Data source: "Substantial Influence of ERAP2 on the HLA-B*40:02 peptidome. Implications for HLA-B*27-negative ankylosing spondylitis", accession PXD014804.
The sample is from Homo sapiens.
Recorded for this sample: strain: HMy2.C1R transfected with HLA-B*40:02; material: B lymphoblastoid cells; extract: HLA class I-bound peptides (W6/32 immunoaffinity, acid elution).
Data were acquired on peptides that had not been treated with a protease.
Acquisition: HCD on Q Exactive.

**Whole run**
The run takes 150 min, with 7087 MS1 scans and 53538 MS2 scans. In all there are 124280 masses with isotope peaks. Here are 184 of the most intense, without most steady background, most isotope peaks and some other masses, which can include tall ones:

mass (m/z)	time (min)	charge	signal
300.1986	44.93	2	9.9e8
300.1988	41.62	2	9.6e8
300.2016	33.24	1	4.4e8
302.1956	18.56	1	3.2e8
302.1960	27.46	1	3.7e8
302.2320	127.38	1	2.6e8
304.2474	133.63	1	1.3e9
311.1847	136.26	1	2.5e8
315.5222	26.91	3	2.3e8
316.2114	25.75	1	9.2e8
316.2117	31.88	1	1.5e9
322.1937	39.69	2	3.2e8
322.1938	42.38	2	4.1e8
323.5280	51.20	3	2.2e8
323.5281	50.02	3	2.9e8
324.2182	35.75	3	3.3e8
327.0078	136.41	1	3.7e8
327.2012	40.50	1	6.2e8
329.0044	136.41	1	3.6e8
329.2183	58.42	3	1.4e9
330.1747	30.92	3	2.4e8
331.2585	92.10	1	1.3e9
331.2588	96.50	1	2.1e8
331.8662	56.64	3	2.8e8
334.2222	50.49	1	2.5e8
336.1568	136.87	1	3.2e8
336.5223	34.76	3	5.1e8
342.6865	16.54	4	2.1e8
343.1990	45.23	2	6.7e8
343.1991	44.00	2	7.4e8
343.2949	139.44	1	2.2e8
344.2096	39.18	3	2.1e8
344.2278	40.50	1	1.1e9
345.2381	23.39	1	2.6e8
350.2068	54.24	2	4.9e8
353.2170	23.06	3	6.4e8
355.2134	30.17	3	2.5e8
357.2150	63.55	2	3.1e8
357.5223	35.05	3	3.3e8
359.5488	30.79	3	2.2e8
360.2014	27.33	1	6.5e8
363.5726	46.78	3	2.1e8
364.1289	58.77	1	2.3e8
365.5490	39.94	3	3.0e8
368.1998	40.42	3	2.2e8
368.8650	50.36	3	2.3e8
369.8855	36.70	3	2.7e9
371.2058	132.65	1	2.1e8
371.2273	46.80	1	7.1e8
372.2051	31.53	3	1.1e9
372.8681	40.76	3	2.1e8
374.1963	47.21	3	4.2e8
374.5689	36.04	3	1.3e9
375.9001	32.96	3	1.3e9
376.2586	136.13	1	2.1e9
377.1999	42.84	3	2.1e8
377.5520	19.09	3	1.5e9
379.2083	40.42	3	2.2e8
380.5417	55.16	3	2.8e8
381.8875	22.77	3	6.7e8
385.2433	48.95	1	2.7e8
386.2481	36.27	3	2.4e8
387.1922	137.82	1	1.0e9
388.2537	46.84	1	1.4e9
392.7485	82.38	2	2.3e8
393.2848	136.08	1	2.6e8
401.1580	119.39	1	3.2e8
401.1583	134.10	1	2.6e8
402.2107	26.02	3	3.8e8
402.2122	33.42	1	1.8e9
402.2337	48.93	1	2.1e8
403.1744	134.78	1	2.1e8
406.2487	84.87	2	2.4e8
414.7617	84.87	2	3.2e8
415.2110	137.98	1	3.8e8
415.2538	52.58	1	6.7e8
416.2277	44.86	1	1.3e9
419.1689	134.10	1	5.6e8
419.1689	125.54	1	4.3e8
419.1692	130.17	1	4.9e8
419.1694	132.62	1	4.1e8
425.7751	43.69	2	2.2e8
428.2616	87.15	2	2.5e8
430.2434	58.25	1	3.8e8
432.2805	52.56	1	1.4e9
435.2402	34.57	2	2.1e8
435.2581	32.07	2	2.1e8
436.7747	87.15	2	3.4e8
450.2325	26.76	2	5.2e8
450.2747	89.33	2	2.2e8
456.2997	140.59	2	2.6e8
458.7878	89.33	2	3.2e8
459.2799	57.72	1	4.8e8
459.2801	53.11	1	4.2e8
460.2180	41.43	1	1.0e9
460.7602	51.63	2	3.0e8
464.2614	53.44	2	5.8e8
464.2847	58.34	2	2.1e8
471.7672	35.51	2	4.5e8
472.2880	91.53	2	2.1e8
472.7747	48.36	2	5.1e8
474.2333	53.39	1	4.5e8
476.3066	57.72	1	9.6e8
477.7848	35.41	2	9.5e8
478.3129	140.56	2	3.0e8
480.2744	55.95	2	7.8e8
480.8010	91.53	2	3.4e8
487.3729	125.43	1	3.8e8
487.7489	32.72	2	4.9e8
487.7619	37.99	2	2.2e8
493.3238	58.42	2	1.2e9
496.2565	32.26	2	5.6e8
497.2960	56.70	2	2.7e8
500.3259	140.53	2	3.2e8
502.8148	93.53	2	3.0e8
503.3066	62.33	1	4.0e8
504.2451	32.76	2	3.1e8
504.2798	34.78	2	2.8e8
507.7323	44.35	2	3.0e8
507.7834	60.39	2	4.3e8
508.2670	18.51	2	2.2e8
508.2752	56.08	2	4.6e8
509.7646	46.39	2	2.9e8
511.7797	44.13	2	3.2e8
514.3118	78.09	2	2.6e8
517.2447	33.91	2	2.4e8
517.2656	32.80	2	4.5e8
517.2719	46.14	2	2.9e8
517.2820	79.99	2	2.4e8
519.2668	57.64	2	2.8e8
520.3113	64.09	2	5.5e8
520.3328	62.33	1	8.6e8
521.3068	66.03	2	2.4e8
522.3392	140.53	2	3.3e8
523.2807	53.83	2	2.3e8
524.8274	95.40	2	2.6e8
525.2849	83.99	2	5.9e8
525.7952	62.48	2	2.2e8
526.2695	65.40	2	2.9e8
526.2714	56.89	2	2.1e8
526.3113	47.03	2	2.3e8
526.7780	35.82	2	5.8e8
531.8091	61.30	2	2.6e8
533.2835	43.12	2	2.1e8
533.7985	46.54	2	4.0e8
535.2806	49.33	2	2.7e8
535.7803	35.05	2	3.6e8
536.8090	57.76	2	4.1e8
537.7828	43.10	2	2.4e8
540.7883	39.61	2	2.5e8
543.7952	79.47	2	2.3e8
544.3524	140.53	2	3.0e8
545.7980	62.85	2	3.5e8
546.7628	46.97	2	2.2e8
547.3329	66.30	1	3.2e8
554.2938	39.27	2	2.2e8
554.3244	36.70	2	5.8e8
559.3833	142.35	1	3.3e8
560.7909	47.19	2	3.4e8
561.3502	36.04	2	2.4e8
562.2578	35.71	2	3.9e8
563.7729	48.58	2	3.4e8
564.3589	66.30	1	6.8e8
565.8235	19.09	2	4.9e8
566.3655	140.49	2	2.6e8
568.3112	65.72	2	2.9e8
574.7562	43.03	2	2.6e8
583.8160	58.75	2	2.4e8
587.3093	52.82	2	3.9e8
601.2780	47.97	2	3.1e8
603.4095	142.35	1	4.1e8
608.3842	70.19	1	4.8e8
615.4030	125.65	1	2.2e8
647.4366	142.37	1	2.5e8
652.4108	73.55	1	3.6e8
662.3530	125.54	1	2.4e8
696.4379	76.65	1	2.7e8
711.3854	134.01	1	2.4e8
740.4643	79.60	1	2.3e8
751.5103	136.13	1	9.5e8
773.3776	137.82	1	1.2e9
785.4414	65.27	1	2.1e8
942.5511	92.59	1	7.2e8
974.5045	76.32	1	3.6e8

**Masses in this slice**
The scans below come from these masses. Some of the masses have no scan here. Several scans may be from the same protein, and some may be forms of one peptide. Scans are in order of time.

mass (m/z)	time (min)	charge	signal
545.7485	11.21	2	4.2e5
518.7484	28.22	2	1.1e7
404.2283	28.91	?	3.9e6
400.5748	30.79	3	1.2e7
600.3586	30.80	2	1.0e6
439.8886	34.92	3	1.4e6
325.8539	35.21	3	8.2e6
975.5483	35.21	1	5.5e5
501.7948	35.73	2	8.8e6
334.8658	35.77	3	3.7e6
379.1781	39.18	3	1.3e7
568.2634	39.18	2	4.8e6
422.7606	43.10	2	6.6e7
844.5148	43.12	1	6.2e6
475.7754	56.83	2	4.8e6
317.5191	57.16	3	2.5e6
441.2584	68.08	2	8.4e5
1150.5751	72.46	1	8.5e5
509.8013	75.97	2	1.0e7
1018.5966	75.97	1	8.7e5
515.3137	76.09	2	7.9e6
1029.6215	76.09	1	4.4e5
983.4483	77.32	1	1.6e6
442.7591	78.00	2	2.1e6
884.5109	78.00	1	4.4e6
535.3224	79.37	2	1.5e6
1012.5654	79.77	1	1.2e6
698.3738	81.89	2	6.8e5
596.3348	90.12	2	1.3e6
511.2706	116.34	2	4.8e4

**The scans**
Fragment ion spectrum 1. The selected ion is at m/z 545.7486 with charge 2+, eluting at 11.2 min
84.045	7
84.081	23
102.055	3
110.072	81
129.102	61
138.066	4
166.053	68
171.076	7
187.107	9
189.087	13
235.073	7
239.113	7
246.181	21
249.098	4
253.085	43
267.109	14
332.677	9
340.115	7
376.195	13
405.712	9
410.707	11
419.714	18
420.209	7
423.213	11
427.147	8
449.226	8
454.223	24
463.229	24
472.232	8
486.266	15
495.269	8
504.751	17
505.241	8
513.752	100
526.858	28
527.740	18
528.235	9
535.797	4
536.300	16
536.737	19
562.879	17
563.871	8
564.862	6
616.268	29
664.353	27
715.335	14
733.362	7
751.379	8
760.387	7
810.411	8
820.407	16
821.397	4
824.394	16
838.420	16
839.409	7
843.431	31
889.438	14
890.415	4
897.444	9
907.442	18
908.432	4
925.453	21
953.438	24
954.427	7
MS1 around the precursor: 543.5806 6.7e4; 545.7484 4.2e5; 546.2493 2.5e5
Proposed peptide: HERIQSSSM[Oxidation] (firm, 99%)
Source protein: Engulfment and cell motility protein 1 (ELMO1, Q92556)
Fragment ions: [(84.05, "E-H2O immonium"), (102.06, "E immonium"), (110.07, "H immonium"), (166.05, "y(1)"), (189.09, "y(2)-CH4SO"), (235.07, "y(2)-H2O"), (239.11, "a(2)"), (249.10, "b(2)-H2O"), (253.09, "y(2)"), (267.11, "b(2)"), (332.68, "b(5)(2+)"), (340.12, "y(3)"), (376.20, "b(6)(2+)"), (410.71, "b(7)-H2O(2+)"), (419.71, "b(7)(2+)"), (423.21, "b(3)"), (427.15, "y(4)"), (454.22, "b(8)-H2O(2+)"), (463.23, "b(8)(2+)"), (513.75, "prec-CH4SO(2+)"), (536.30, "b(4)"), (536.74, "prec-H2O(2+)"), (664.35, "b(5)"), (751.38, "b(6)"), (820.41, "b(7)-H2O"), (821.40, "b(7)-NH3"), (824.39, "y(7)"), (838.42, "b(7)"), (889.44, "y(8)-CH4SO"), (907.44, "b(8)-H2O"), (908.43, "b(8)-NH3"), (925.45, "b(8)"), (953.44, "y(8)")]

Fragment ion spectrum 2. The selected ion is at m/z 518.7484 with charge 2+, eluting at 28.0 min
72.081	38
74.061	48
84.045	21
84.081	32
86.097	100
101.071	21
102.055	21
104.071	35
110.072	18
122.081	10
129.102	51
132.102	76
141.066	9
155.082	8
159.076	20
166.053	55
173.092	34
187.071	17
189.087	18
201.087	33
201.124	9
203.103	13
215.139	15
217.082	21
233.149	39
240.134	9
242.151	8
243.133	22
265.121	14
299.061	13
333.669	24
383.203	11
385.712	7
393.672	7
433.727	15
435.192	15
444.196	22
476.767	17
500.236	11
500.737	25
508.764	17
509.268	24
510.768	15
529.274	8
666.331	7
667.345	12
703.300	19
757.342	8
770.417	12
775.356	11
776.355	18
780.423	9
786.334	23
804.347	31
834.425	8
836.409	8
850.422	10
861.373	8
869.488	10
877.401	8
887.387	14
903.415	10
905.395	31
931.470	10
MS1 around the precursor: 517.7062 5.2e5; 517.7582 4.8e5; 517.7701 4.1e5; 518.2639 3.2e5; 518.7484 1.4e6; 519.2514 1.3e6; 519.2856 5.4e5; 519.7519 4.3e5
Proposed peptide: no peptide assigned

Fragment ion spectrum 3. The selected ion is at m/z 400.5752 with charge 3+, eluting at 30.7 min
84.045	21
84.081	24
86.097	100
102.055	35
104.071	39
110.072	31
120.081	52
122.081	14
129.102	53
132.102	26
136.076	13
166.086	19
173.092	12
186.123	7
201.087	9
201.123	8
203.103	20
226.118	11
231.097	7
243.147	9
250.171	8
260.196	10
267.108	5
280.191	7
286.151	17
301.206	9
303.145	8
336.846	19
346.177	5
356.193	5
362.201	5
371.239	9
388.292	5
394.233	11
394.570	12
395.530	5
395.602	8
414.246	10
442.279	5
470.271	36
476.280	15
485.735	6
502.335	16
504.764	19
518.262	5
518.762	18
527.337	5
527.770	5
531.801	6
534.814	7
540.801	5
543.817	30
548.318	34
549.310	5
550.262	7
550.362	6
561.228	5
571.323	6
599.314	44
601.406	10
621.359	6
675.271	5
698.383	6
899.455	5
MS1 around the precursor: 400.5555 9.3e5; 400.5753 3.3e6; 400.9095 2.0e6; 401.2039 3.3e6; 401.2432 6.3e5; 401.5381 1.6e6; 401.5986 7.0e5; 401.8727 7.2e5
Proposed peptide: REIAEVNKKL (firm, 99%)
Source protein: Mediator of RNA polymerase II transcription subunit 30 (MED30, Q96HR3)
Fragment ions: [(84.05, "E-H2O immonium"), (84.08, "K-NH3 immonium"), (86.10, "L/I immonium"), (102.06, "E immonium"), (132.10, "y(1)"), (260.20, "y(2)"), (286.15, "b(2)"), (301.21, "y(5)(2+)"), (371.24, "a(3)"), (388.29, "y(3)"), (394.57, "prec-H2O(3+)"), (442.28, "a(4)"), (470.27, "b(4)"), (502.34, "y(4)"), (534.81, "b(9)(2+)"), (571.32, "a(5)"), (599.31, "b(5)"), (601.41, "y(5)"), (698.38, "b(6)")]
Likely interfering peptide: REKLNEEHF [z=3] - y(1) 166.09, y(2) 303.15, b(3) 414.25, y(4) 561.23, y(5) 675.27, b(7) 899.46

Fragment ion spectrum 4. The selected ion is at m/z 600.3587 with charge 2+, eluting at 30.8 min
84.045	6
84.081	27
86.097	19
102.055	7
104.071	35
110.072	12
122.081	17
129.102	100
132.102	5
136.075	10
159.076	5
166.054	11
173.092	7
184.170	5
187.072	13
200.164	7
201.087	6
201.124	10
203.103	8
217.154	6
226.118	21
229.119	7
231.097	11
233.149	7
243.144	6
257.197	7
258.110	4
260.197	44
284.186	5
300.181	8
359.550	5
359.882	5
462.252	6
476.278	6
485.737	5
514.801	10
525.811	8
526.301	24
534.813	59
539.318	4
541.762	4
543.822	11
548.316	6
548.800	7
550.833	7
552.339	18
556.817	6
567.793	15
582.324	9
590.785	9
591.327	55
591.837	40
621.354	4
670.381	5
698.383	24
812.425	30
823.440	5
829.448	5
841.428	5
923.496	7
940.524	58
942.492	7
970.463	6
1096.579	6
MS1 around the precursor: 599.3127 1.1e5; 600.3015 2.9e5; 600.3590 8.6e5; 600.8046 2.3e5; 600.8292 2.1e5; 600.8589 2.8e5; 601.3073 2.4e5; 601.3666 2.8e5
Proposed peptide: LGLERENKKL (good, 85%)
Fragment ions: [(84.05, "E-H2O immonium"), (84.08, "K-NH3 immonium"), (86.10, "L/I immonium"), (102.06, "E immonium"), (132.10, "y(1)"), (260.20, "y(2)"), (462.25, "b(8)-NH3(2+)"), (525.81, "b(9)-H2O(2+)"), (526.30, "b(9)-NH3(2+)"), (534.81, "b(9)(2+)"), (543.82, "y(9)(2+)"), (698.38, "b(6)"), (812.43, "b(7)"), (923.50, "b(8)-NH3"), (940.52, "b(8)")]

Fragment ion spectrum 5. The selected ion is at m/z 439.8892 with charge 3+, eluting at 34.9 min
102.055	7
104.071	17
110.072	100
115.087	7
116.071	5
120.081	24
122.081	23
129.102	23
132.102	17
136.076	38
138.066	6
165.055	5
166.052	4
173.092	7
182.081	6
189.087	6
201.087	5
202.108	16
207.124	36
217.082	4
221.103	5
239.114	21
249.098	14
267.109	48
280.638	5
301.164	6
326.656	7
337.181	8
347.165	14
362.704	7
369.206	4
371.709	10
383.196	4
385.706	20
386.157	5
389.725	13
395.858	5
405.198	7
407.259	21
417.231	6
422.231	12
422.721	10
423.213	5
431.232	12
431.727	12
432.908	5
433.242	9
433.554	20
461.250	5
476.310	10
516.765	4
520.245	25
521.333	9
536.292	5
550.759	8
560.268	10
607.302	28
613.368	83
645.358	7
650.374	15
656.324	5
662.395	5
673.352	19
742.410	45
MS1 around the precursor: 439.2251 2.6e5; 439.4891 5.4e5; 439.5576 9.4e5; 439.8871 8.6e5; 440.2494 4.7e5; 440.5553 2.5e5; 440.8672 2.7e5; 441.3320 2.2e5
Proposed peptide: HERHLHNDFL (good, 90%)
Source protein: Probable ATP-dependent RNA helicase DHX34 (DHX34, Q14147)
Fragment ions: [(102.06, "E immonium"), (110.07, "H immonium"), (120.08, "F immonium"), (132.10, "y(1)"), (239.11, "a(2)"), (249.10, "b(2)-H2O"), (267.11, "b(2)"), (280.64, "b(4)(2+)"), (337.18, "b(5)(2+)"), (405.20, "b(3)-H2O"), (423.21, "b(3)"), (520.25, "b(8)(2+)"), (536.29, "internal ERHL"), (560.27, "b(4)"), (645.36, "a(5)"), (656.32, "b(5)-NH3"), (673.35, "b(5)")]

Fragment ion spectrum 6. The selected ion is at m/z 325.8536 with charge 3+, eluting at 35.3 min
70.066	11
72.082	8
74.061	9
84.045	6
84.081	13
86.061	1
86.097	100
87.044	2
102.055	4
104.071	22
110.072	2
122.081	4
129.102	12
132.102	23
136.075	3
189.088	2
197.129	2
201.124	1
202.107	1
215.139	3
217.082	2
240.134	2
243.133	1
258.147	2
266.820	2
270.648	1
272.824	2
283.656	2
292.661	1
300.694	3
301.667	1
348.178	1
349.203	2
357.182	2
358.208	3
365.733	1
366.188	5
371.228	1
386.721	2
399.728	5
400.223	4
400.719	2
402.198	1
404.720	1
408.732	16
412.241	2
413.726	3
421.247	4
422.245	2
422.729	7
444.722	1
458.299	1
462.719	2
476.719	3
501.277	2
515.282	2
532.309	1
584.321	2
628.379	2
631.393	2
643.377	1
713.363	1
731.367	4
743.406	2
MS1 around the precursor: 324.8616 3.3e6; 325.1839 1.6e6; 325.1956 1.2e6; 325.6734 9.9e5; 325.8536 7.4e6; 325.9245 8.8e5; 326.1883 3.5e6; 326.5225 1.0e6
Proposed peptide: TDRKTELL (good, 95%)
Source protein: Outer kinetochore KNL1 complex subunit KNL1 (KNL1, Q8NG31)
Fragment ions: [(74.06, "a(1)"), (84.05, "E-H2O immonium"), (84.08, "K-NH3 immonium"), (86.10, "L/I immonium"), (102.06, "E immonium"), (132.10, "y(1)"), (189.09, "a(2)"), (215.14, "internal EL-CO"), (217.08, "b(2)"), (243.13, "internal EL"), (292.66, "b(5)-H2O(2+)"), (301.67, "b(5)(2+)"), (357.18, "b(6)-H2O(2+)"), (366.19, "b(6)(2+)"), (413.73, "b(7)-H2O(2+)"), (422.73, "b(7)(2+)"), (501.28, "b(4)"), (584.32, "b(5)-H2O"), (713.36, "b(6)-H2O"), (731.37, "b(6)")]

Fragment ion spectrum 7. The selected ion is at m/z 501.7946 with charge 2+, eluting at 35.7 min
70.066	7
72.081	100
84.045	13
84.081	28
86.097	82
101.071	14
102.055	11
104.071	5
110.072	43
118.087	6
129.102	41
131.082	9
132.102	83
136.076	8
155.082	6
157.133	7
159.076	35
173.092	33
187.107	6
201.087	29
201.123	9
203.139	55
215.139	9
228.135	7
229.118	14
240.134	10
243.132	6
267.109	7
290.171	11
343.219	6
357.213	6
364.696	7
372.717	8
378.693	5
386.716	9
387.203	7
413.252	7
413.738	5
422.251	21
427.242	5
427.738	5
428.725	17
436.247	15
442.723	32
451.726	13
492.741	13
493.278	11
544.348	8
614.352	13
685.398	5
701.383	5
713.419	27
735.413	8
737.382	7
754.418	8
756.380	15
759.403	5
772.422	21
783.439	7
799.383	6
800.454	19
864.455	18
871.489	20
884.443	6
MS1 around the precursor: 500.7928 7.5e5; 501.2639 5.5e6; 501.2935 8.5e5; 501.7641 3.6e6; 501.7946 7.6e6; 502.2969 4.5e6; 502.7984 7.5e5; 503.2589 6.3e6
Proposed peptide: KEKEVVSAL (firm, 99%)
Source protein: Rap guanine nucleotide exchange factor 1 (RAPGEF1, Q13905)
Fragment ions: [(72.08, "V immonium"), (84.05, "E-H2O immonium"), (84.08, "K-NH3 immonium"), (86.10, "L/I immonium"), (102.06, "E immonium"), (131.08, "internal SA-CO"), (132.10, "y(1)"), (159.08, "internal SA"), (187.11, "internal VS"), (201.12, "internal EV-CO"), (203.14, "y(2)"), (229.12, "internal EV"), (240.13, "b(2)-H2O"), (290.17, "y(3)"), (357.21, "b(6)(2+)"), (427.24, "b(8)-H2O(2+)"), (427.74, "b(8)-NH3(2+)"), (436.25, "b(8)(2+)"), (493.28, "prec-NH3(2+)"), (614.35, "b(5)"), (713.42, "b(6)"), (800.45, "b(7)"), (871.49, "b(8)")]
Likely interfering peptide: HERIGYQV [z=2] - y(1) 118.09, b(2) 267.11, y(6) 735.41, b(6) 756.38, y(7) 864.46, b(7) 884.44

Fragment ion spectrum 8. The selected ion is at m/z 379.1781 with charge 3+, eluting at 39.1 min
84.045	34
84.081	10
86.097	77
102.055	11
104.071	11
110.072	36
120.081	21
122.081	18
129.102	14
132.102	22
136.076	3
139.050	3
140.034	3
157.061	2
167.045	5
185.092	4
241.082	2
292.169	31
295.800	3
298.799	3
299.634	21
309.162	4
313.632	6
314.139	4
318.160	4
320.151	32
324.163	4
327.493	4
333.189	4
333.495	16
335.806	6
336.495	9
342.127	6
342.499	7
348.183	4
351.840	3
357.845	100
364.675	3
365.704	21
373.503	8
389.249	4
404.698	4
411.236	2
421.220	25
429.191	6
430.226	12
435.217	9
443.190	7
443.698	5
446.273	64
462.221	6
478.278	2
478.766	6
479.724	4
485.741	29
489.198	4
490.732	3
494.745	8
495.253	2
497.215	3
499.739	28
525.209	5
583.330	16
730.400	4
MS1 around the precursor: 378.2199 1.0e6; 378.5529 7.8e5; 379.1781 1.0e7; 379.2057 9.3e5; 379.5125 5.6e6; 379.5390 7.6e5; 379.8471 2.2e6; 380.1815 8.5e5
Proposed peptide: M[Oxidation]EEFHGRTL (firm, 99%)
Source protein: Protein cereblon (CRBN, Q96SW2)
Fragment ions: [(84.05, "E-H2O immonium"), (86.10, "L/I immonium"), (102.06, "E immonium"), (110.07, "H immonium"), (120.08, "F immonium"), (132.10, "y(1)"), (292.17, "y(5)(2+)"), (342.13, "b(3)-CH4SO"), (357.85, "prec-CH4SO(3+)"), (365.70, "y(6)(2+)"), (373.50, "prec-NH3(3+)"), (389.25, "y(3)"), (421.22, "y(7)-H2O(2+)"), (430.23, "y(7)(2+)"), (443.19, "b(7)-H2O(2+)"), (446.27, "y(4)"), (485.74, "y(8)-H2O(2+)"), (489.20, "b(4)-CH4SO"), (494.75, "y(8)(2+)"), (583.33, "y(5)"), (730.40, "y(6)")]

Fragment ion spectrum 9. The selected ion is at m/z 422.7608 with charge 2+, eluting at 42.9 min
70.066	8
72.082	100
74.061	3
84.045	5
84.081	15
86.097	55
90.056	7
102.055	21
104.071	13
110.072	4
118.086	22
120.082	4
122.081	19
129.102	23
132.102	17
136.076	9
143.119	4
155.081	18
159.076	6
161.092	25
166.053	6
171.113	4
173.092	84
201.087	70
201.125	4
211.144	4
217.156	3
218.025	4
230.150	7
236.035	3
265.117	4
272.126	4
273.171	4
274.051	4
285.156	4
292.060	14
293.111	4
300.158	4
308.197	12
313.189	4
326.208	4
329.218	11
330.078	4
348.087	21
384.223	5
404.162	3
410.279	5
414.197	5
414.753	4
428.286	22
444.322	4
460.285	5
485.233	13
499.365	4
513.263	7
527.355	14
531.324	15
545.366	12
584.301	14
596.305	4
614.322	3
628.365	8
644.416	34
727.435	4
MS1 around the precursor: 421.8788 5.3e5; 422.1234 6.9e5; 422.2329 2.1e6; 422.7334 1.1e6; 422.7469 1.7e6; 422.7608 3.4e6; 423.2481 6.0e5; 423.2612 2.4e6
Proposed peptide: AEVTKVVV (firm, 99%)
Source protein: Ribonucleoside-diphosphate reductase large subunit (RRM1, P23921)
Fragment ions: [(72.08, "V immonium"), (74.06, "T immonium"), (84.05, "E-H2O immonium"), (84.08, "K-NH3 immonium"), (102.06, "E immonium"), (118.09, "y(1)"), (173.09, "a(2)"), (201.09, "b(2)"), (217.16, "y(2)"), (300.16, "b(3)"), (329.22, "internal VTK"), (428.29, "internal VTKV"), (444.32, "y(4)"), (527.36, "y(5)-H2O"), (545.37, "y(5)"), (628.37, "b(6)"), (727.44, "b(7)")]

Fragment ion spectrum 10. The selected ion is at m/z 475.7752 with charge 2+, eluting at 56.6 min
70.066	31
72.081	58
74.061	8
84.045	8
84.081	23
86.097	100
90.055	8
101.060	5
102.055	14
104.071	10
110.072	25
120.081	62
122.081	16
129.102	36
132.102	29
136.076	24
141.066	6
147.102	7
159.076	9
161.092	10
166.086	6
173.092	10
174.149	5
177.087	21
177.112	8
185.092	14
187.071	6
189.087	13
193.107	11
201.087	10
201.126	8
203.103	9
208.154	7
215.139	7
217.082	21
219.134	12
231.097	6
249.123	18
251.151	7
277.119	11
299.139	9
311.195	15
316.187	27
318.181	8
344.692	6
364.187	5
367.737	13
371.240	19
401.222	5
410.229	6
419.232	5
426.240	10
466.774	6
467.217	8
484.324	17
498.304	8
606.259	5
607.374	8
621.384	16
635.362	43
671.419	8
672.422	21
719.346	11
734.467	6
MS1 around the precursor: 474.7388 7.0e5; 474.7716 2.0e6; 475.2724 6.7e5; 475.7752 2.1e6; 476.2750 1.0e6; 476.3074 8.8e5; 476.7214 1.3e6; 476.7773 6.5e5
Proposed peptide: SELHLPRV (good, 85%) / SELHIPRV (speculative, 15%)
The sequence fits with Ile and with Leu.
Source protein: Ubiquitin carboxyl-terminal hydrolase 42 (USP42, Q9H9J4) (or a close relative)
Fragment ions for the first candidate: [(70.07, "P immonium"), (72.08, "V immonium"), (84.05, "E-H2O immonium"), (86.10, "L/I immonium"), (102.06, "E immonium"), (110.07, "H immonium"), (189.09, "a(2)"), (217.08, "b(2)"), (311.20, "y(5)(2+)"), (367.74, "y(6)(2+)"), (371.24, "y(3)"), (466.77, "prec-H2O(2+)"), (484.32, "y(4)"), (621.38, "y(5)"), (734.47, "y(6)")]

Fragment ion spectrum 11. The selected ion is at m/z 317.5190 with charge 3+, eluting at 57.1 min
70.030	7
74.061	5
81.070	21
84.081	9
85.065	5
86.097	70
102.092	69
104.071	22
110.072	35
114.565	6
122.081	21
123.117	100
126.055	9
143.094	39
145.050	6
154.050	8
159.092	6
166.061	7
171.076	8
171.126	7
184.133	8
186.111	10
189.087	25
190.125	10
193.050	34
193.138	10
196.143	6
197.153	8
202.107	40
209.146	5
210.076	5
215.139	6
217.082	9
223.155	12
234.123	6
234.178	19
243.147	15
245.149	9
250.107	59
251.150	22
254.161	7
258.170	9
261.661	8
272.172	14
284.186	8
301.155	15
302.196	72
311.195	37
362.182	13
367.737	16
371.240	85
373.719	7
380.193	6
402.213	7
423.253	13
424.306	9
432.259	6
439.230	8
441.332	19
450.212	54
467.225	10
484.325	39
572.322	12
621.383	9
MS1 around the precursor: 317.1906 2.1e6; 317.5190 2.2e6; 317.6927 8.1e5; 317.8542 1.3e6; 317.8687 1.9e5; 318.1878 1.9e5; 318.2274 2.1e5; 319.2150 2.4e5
The same neutral mass as scan 10, at another charge. Recurring here: that scan's b(2), y(3), y(4), y(5), y(5)(2+) and y(6)(2+).
Proposed peptide: SELHLPRV (good, 85%) / SELHIPRV (speculative, 15%)
The sequence fits with Ile and with Leu.
Source protein: Ubiquitin carboxyl-terminal hydrolase 42 (USP42, Q9H9J4) (or a close relative)
Fragment ions for the first candidate: [(86.10, "L/I immonium"), (110.07, "H immonium"), (189.09, "a(2)"), (217.08, "b(2)"), (311.20, "y(5)(2+)"), (362.18, "internal ELH-H2O"), (367.74, "y(6)(2+)"), (371.24, "y(3)"), (380.19, "internal ELH"), (423.25, "y(7)-H2O(2+)"), (432.26, "y(7)(2+)"), (439.23, "a(4)"), (467.23, "b(4)"), (484.33, "y(4)"), (621.38, "y(5)")]

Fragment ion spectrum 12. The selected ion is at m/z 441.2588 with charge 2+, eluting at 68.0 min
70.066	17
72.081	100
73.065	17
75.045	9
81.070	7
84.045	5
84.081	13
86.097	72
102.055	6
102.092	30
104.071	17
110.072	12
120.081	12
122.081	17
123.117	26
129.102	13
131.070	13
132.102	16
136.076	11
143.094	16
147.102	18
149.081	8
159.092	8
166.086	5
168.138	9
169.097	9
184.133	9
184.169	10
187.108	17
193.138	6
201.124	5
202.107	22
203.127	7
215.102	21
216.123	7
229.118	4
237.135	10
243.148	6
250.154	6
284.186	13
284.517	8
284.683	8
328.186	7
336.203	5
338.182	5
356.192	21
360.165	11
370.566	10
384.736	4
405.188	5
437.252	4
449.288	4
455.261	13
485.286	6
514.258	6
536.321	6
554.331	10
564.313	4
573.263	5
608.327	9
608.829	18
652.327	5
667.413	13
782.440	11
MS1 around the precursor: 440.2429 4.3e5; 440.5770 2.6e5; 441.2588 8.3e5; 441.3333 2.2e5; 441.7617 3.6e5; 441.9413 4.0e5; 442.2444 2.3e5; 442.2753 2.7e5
Proposed peptide: VDLVVHSL (firm, 99%)
Source protein: Porphobilinogen deaminase (HMBS, P08397)
Fragment ions: [(72.08, "V immonium"), (86.10, "L/I immonium"), (110.07, "H immonium"), (132.10, "y(1)"), (187.11, "a(2)"), (201.12, "y(2)-H2O"), (215.10, "b(2)"), (229.12, "internal DL"), (237.14, "internal VH"), (328.19, "b(3)"), (336.20, "internal VVH"), (338.18, "y(3)-H2O"), (356.19, "y(3)"), (437.25, "y(4)-H2O"), (449.29, "internal LVVH"), (455.26, "y(4)"), (536.32, "y(5)-H2O"), (554.33, "y(5)"), (667.41, "y(6)"), (782.44, "y(7)")]

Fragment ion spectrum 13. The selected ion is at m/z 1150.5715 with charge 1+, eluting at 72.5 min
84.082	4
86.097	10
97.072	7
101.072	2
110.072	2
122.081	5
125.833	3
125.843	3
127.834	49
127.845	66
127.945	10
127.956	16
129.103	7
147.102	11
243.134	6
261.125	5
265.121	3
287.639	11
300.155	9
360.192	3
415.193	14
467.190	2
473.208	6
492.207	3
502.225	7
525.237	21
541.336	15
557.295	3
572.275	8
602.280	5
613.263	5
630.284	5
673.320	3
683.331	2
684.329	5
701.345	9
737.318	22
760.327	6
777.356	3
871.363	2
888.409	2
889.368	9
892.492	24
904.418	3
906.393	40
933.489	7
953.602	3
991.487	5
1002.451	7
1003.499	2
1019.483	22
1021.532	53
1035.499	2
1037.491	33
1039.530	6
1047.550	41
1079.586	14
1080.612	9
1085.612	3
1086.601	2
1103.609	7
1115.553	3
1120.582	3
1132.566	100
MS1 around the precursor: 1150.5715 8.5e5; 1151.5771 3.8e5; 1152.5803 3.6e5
Proposed peptide: EERSQFEIL (firm, 99%)
Source protein: Probable ATP-dependent RNA helicase DDX27 (DDX27, Q96GQ7)
Fragment ions: [(86.10, "L/I immonium"), (101.07, "Q immonium"), (415.19, "b(3)"), (492.21, "internal SQFE"), (502.23, "b(4)"), (613.26, "b(5)-NH3"), (630.28, "b(5)"), (760.33, "b(6)-NH3"), (777.36, "b(6)"), (889.37, "b(7)-NH3"), (892.49, "y(7)"), (906.39, "b(7)"), (991.49, "a(8)"), (1002.45, "b(8)-NH3"), (1019.48, "b(8)"), (1021.53, "y(8)"), (1132.57, "prec-H2O")]

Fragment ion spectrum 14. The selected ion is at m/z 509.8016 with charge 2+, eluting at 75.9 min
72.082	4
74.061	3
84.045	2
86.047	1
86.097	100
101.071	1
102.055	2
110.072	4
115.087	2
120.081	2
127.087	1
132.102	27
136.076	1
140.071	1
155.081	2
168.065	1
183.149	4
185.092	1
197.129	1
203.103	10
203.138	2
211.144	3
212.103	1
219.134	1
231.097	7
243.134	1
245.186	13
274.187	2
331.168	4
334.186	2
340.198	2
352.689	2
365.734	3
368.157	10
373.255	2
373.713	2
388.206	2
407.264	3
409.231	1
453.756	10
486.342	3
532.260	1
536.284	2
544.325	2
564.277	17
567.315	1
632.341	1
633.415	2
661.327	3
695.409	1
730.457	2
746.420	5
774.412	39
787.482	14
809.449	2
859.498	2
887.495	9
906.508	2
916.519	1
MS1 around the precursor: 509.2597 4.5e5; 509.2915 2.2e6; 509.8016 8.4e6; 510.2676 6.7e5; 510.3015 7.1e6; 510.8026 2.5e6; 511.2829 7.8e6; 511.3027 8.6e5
Proposed peptide: TEHPVPIIL (firm, 99%)
Source protein: Serine/threonine-protein kinase LMTK2 (LMTK2, Q8IWU2)
Fragment ions: [(72.08, "V immonium"), (74.06, "a(1)"), (84.05, "E-H2O immonium"), (86.10, "L/I immonium"), (102.06, "E immonium"), (110.07, "H immonium"), (132.10, "y(1)"), (183.15, "internal PI-CO"), (197.13, "internal PV"), (203.10, "a(2)"), (211.14, "internal PI"), (231.10, "b(2)"), (245.19, "y(2)"), (331.17, "b(6)(2+)"), (334.19, "internal HPV"), (368.16, "b(3)"), (407.26, "internal PVPI"), (536.28, "a(5)"), (564.28, "b(5)"), (661.33, "b(6)"), (746.42, "a(7)"), (774.41, "b(7)"), (859.50, "a(8)"), (887.50, "b(8)")]

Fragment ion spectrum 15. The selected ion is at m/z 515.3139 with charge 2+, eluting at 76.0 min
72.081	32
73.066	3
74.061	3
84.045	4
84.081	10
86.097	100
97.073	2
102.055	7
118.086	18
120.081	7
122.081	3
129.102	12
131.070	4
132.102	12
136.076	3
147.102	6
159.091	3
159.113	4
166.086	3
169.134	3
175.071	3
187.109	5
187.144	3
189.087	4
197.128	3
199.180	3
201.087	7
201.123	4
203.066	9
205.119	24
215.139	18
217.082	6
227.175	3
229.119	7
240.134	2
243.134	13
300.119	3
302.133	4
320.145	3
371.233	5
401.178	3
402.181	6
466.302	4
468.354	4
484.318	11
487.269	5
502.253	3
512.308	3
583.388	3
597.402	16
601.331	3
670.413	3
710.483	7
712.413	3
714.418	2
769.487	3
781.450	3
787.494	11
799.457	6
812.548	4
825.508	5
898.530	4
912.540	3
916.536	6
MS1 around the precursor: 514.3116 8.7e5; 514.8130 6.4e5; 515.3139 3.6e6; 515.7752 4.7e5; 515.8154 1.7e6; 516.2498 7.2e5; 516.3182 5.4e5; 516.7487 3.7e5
Proposed peptide: IEKLLIDSV (firm, 99%)
Source protein: Mediator of RNA polymerase II transcription subunit 14 (MED14, O60244)
Fragment ions: [(72.08, "V immonium"), (84.05, "E-H2O immonium"), (84.08, "K-NH3 immonium"), (86.10, "L/I immonium"), (102.06, "E immonium"), (118.09, "y(1)"), (175.07, "internal DS-CO"), (187.11, "y(2)-H2O"), (199.18, "internal LL-CO"), (201.12, "internal ID-CO"), (203.07, "internal DS"), (205.12, "y(2)"), (215.14, "a(2)"), (227.18, "internal LL"), (229.12, "internal ID"), (243.13, "b(2)"), (302.13, "y(3)-H2O"), (320.15, "y(3)"), (371.23, "b(3)"), (466.30, "b(4)-H2O"), (468.35, "internal KLLI"), (484.32, "b(4)"), (597.40, "b(5)"), (710.48, "b(6)"), (769.49, "y(7)-H2O"), (787.49, "y(7)"), (825.51, "b(7)"), (898.53, "y(8)-H2O"), (912.54, "b(8)"), (916.54, "y(8)")]

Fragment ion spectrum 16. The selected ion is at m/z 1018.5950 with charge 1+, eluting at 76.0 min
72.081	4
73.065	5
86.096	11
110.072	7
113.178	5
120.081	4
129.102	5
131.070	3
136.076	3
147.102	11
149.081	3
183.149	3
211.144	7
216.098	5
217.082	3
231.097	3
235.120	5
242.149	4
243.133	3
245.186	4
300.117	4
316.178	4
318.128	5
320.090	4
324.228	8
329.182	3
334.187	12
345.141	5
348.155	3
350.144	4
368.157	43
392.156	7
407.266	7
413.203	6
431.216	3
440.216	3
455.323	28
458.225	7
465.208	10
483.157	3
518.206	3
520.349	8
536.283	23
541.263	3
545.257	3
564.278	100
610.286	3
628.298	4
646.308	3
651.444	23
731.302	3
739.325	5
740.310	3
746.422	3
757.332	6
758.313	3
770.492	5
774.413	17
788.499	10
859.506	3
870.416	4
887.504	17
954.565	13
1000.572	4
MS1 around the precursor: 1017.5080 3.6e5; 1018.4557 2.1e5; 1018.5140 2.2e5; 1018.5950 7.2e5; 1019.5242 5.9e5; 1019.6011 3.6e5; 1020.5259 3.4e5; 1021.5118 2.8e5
Same neutral mass as scan 14, in a different charge state and at about the same time. Shared peaks include that scan's b(2), b(3), b(5), b(7), b(8) and y(2).
Proposed peptide: TEHPVPIIL (firm, 99%)
Source protein: Serine/threonine-protein kinase LMTK2 (LMTK2, Q8IWU2)
Fragment ions: [(72.08, "V immonium"), (86.10, "L/I immonium"), (110.07, "H immonium"), (183.15, "internal PI-CO"), (211.14, "internal PI"), (231.10, "b(2)"), (235.12, "internal HP"), (245.19, "y(2)"), (324.23, "internal PII"), (334.19, "internal HPV"), (368.16, "b(3)"), (407.27, "internal PVPI"), (455.32, "y(4)"), (465.21, "b(4)"), (520.35, "internal PVPII"), (536.28, "a(5)"), (564.28, "b(5)"), (651.44, "y(6)"), (746.42, "a(7)"), (774.41, "b(7)"), (788.50, "y(7)"), (859.51, "a(8)"), (887.50, "b(8)")]

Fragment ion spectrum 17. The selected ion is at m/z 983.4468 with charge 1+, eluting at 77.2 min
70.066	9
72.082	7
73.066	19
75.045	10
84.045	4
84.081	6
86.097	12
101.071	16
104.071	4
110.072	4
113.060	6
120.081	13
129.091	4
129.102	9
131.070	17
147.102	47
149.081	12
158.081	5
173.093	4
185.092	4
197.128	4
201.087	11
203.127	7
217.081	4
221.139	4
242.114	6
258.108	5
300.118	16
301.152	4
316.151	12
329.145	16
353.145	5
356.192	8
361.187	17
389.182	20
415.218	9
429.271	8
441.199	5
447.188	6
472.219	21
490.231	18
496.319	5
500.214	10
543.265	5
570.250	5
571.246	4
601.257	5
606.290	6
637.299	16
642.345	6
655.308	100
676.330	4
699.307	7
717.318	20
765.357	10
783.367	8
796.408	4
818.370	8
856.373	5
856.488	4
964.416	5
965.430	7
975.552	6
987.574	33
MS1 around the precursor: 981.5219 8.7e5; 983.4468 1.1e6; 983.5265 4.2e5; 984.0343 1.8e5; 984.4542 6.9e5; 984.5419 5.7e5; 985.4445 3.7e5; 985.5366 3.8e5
Proposed peptide: AEQPSGFTF (firm, 99%)
Source protein: Nucleolar protein 8 (NOL8, Q76FK4)
Fragment ions: [(70.07, "P immonium"), (84.05, "E-H2O immonium"), (101.07, "Q immonium"), (120.08, "F immonium"), (173.09, "a(2)"), (201.09, "b(2)"), (242.11, "internal PSG"), (301.15, "a(3)"), (329.15, "b(3)"), (389.18, "internal PSGF"), (490.23, "internal PSGFT"), (570.25, "b(6)"), (637.30, "y(6)-H2O"), (655.31, "y(6)"), (699.31, "b(7)-H2O"), (717.32, "b(7)"), (765.36, "y(7)-H2O"), (783.37, "y(7)"), (818.37, "b(8)"), (965.43, "prec-H2O")]

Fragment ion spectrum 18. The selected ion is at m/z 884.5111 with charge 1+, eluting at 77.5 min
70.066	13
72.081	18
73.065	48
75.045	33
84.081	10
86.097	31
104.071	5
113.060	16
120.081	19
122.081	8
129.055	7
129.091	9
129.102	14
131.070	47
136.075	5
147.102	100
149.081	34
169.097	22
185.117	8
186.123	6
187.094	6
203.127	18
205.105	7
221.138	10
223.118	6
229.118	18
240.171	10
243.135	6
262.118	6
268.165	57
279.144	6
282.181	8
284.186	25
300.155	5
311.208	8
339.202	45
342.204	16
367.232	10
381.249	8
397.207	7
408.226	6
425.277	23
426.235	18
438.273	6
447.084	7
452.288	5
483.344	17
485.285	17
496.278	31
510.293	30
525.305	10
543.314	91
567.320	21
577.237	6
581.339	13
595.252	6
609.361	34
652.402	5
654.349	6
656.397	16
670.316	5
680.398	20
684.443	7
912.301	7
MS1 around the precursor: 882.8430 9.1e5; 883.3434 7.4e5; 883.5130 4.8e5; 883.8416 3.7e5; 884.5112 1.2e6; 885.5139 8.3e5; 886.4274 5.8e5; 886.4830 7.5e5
Proposed peptide: VELPAVASV (firm, 99%)
Source protein: Polyhomeotic-like protein 3 (PHC3, Q8NDX5)
Fragment ions: [(70.07, "P immonium"), (72.08, "V immonium"), (86.10, "L/I immonium"), (229.12, "b(2)"), (268.17, "internal PAV"), (282.18, "internal LPA"), (339.20, "internal PAVA"), (342.20, "b(3)"), (381.25, "internal LPAV"), (426.24, "internal PAVAS"), (510.29, "b(5)"), (525.31, "y(6)-H2O"), (543.31, "y(6)"), (609.36, "b(6)"), (652.40, "a(7)"), (656.40, "y(7)"), (680.40, "b(7)")]

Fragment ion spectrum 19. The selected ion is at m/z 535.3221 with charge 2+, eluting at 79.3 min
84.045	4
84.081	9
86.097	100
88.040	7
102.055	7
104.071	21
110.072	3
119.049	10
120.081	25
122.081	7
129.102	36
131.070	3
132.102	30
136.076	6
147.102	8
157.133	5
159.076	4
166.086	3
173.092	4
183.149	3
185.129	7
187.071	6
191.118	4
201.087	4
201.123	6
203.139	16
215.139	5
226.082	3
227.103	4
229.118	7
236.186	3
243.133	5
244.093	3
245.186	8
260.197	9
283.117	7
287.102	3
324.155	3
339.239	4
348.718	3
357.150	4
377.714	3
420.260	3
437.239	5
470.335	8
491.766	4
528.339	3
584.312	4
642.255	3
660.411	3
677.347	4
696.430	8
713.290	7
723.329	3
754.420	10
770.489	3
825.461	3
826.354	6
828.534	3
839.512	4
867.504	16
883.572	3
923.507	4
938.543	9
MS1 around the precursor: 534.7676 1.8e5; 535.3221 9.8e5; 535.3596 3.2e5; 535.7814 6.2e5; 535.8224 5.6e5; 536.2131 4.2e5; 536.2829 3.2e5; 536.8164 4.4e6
Proposed peptide: GELQRVALAL (firm, 99%)
Source protein: ATP-binding cassette sub-family E member 1 (ABCE1, P61221)
Fragment ions: [(84.05, "E-H2O immonium"), (86.10, "L/I immonium"), (102.06, "E immonium"), (132.10, "y(1)"), (159.08, "a(2)"), (185.13, "y(2)-H2O"), (187.07, "b(2)"), (203.14, "y(2)"), (377.71, "b(7)(2+)"), (584.31, "b(5)"), (754.42, "b(7)"), (770.49, "y(7)"), (839.51, "a(8)"), (867.50, "b(8)"), (883.57, "y(8)"), (938.54, "b(9)")]

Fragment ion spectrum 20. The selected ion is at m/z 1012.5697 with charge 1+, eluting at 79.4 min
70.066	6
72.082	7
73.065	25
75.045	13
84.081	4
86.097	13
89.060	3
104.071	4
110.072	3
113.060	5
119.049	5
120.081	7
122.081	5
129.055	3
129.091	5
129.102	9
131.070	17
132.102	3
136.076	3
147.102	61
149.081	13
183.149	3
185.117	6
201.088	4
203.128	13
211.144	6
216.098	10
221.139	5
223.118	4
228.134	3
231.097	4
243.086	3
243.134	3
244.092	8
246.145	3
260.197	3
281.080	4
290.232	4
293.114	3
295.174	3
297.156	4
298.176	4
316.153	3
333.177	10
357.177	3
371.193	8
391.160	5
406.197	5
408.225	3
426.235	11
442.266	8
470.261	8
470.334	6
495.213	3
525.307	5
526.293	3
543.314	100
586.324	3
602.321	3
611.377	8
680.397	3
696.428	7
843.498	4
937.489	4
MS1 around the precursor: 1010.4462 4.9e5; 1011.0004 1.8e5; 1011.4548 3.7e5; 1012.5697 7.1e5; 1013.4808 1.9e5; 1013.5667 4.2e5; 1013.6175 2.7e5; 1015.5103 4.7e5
Proposed peptide: AELGVPLSQV (firm, 99%)
Source protein: Transcriptional regulator Kaiso (ZBTB33, Q86T24)
Fragment ions: [(70.07, "P immonium"), (72.08, "V immonium"), (86.10, "L/I immonium"), (201.09, "b(2)"), (228.13, "y(2)-H2O"), (246.15, "y(2)"), (298.18, "internal PLS"), (333.18, "y(3)"), (371.19, "b(4)"), (426.24, "internal PLSQ"), (442.27, "a(5)"), (470.26, "b(5)"), (525.31, "y(5)-H2O"), (543.31, "y(5)"), (680.40, "b(7)")]

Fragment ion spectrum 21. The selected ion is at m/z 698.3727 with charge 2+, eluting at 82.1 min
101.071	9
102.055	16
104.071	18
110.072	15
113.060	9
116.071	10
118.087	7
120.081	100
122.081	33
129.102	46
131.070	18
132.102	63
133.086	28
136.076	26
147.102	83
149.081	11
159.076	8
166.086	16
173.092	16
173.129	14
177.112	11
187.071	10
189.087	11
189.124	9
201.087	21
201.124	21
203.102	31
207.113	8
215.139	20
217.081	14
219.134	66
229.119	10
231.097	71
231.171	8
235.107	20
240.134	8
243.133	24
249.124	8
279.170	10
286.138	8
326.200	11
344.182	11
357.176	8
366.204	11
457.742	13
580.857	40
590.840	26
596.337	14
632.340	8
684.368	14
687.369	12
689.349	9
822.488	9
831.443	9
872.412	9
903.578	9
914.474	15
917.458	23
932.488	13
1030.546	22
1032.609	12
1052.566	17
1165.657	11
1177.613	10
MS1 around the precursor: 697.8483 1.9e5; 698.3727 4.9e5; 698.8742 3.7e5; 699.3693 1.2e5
Proposed peptide: TEITTKNEIFSL (firm, 99%)
Source protein: Protein cereblon (CRBN, Q96SW2)
Fragment ions: [(102.06, "E immonium"), (120.08, "F immonium"), (132.10, "y(1)"), (201.12, "y(2)-H2O"), (203.10, "a(2)"), (219.13, "y(2)"), (231.10, "b(2)"), (344.18, "b(3)"), (357.18, "internal NEI"), (366.20, "y(3)"), (917.46, "b(8)"), (1030.55, "b(9)"), (1052.57, "y(9)"), (1165.66, "y(10)"), (1177.61, "b(10)")]

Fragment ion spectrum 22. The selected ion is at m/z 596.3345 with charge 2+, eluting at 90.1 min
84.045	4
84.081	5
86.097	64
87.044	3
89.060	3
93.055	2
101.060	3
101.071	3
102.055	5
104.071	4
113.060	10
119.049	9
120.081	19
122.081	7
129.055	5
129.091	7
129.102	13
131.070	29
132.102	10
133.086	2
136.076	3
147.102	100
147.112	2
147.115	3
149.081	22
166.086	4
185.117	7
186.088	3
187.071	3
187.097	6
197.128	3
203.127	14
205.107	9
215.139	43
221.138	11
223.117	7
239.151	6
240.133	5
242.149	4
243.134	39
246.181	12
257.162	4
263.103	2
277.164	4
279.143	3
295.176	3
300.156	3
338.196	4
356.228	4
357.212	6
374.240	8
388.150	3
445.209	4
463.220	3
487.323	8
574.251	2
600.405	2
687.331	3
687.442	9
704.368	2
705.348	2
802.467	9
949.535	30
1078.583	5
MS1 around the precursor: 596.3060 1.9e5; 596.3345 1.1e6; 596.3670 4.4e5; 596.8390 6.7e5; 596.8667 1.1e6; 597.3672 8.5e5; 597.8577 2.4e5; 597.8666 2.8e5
Proposed peptide: LEFDSIIQKV (firm, 99%)
Source protein: Vesicle-trafficking protein SEC22c (SEC22C, Q9BRL7)
Fragment ions: [(84.05, "E-H2O immonium"), (84.08, "K-NH3 immonium"), (86.10, "L/I immonium"), (101.07, "Q immonium"), (102.06, "E immonium"), (120.08, "F immonium"), (215.14, "a(2)"), (242.15, "internal IQ"), (243.13, "b(2)"), (246.18, "y(2)"), (257.16, "internal QK"), (263.10, "internal FD"), (356.23, "y(3)-H2O"), (357.21, "y(3)-NH3"), (374.24, "y(3)"), (463.22, "internal FDSI"), (487.32, "y(4)"), (574.25, "b(5)-H2O"), (600.41, "y(5)"), (687.33, "b(6)-H2O"), (687.44, "y(6)"), (705.35, "b(6)"), (802.47, "y(7)"), (949.54, "y(8)"), (1078.58, "y(9)")]

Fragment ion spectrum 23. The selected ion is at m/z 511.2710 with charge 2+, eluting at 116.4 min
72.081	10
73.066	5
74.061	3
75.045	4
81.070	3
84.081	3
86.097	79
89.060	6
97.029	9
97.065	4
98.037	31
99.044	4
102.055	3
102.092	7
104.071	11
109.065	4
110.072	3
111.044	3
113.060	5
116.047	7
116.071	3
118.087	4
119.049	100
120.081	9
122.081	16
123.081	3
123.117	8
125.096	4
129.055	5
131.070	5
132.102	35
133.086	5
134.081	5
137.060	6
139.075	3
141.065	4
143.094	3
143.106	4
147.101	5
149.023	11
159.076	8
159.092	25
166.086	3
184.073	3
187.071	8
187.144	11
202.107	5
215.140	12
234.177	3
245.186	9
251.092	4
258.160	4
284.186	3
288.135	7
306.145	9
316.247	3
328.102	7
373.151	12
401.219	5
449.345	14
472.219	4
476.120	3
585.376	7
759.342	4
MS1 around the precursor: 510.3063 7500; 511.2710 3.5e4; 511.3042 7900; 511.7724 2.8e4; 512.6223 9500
Proposed peptide: GEWVGFTLL (firm, 98%)
Source protein: Peroxisomal leader peptide-processing protease (TYSND1, Q2T9J0)
Fragment ions: [(72.08, "V immonium"), (74.06, "T immonium"), (86.10, "L/I immonium"), (102.06, "E immonium"), (120.08, "F immonium"), (132.10, "y(1)"), (159.08, "a(2)"), (159.09, "W immonium"), (187.07, "b(2)"), (245.19, "y(2)"), (288.14, "internal GFT-H2O"), (306.15, "internal GFT"), (373.15, "b(3)"), (472.22, "b(4)"), (759.34, "b(7)-H2O")]

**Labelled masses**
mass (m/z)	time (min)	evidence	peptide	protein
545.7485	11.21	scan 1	HERIQSSSM[Oxidation]	ELMO1
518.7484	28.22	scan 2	unknown	-
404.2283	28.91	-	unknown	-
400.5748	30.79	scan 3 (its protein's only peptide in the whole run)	REIAEVNKKL	MED30 (rests on one peptide)
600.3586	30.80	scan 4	LGLERENKKL	-
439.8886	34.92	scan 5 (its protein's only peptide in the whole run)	HERHLHNDFL	DHX34 (rests on one peptide)
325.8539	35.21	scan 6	TDRKTELL	KNL1
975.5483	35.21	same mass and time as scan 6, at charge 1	TDRKTELL	KNL1
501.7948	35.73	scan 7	KEKEVVSAL	RAPGEF1
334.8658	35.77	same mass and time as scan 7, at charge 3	KEKEVVSAL	RAPGEF1
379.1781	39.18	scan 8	M[Oxidation]EEFHGRTL	CRBN
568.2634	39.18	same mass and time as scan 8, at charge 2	M[Oxidation]EEFHGRTL	CRBN
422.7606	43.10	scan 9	AEVTKVVV	RRM1
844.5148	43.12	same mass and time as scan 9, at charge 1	AEVTKVVV	RRM1
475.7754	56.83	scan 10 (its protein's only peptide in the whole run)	SELHLPRV	USP42 (or a close relative) (rests on one peptide)
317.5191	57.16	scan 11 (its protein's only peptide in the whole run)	SELHLPRV	USP42 (or a close relative) (rests on one peptide)
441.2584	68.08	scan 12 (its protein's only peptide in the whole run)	VDLVVHSL	HMBS (rests on one peptide)
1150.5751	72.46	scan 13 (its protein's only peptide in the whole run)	EERSQFEIL	DDX27 (rests on one peptide)
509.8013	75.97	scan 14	TEHPVPIIL	LMTK2
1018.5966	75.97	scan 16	TEHPVPIIL	LMTK2
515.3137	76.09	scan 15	IEKLLIDSV	MED14
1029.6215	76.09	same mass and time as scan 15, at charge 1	IEKLLIDSV	MED14
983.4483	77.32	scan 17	AEQPSGFTF	NOL8
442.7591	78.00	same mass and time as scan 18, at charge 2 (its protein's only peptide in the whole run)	VELPAVASV	PHC3 (rests on one peptide)
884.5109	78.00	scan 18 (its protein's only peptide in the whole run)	VELPAVASV	PHC3 (rests on one peptide)
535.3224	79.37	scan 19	GELQRVALAL	ABCE1
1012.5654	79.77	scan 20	AELGVPLSQV	ZBTB33
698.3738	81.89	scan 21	TEITTKNEIFSL	CRBN
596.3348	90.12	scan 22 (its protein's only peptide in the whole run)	LEFDSIIQKV	SEC22C (rests on one peptide)
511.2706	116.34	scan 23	GEWVGFTLL	TYSND1

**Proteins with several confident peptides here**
- Scans 8 and 21: 2 peptides of Protein cereblon (CRBN, Q96SW2). These scans cover residues 64-72 and 329-340 of its 442 residues.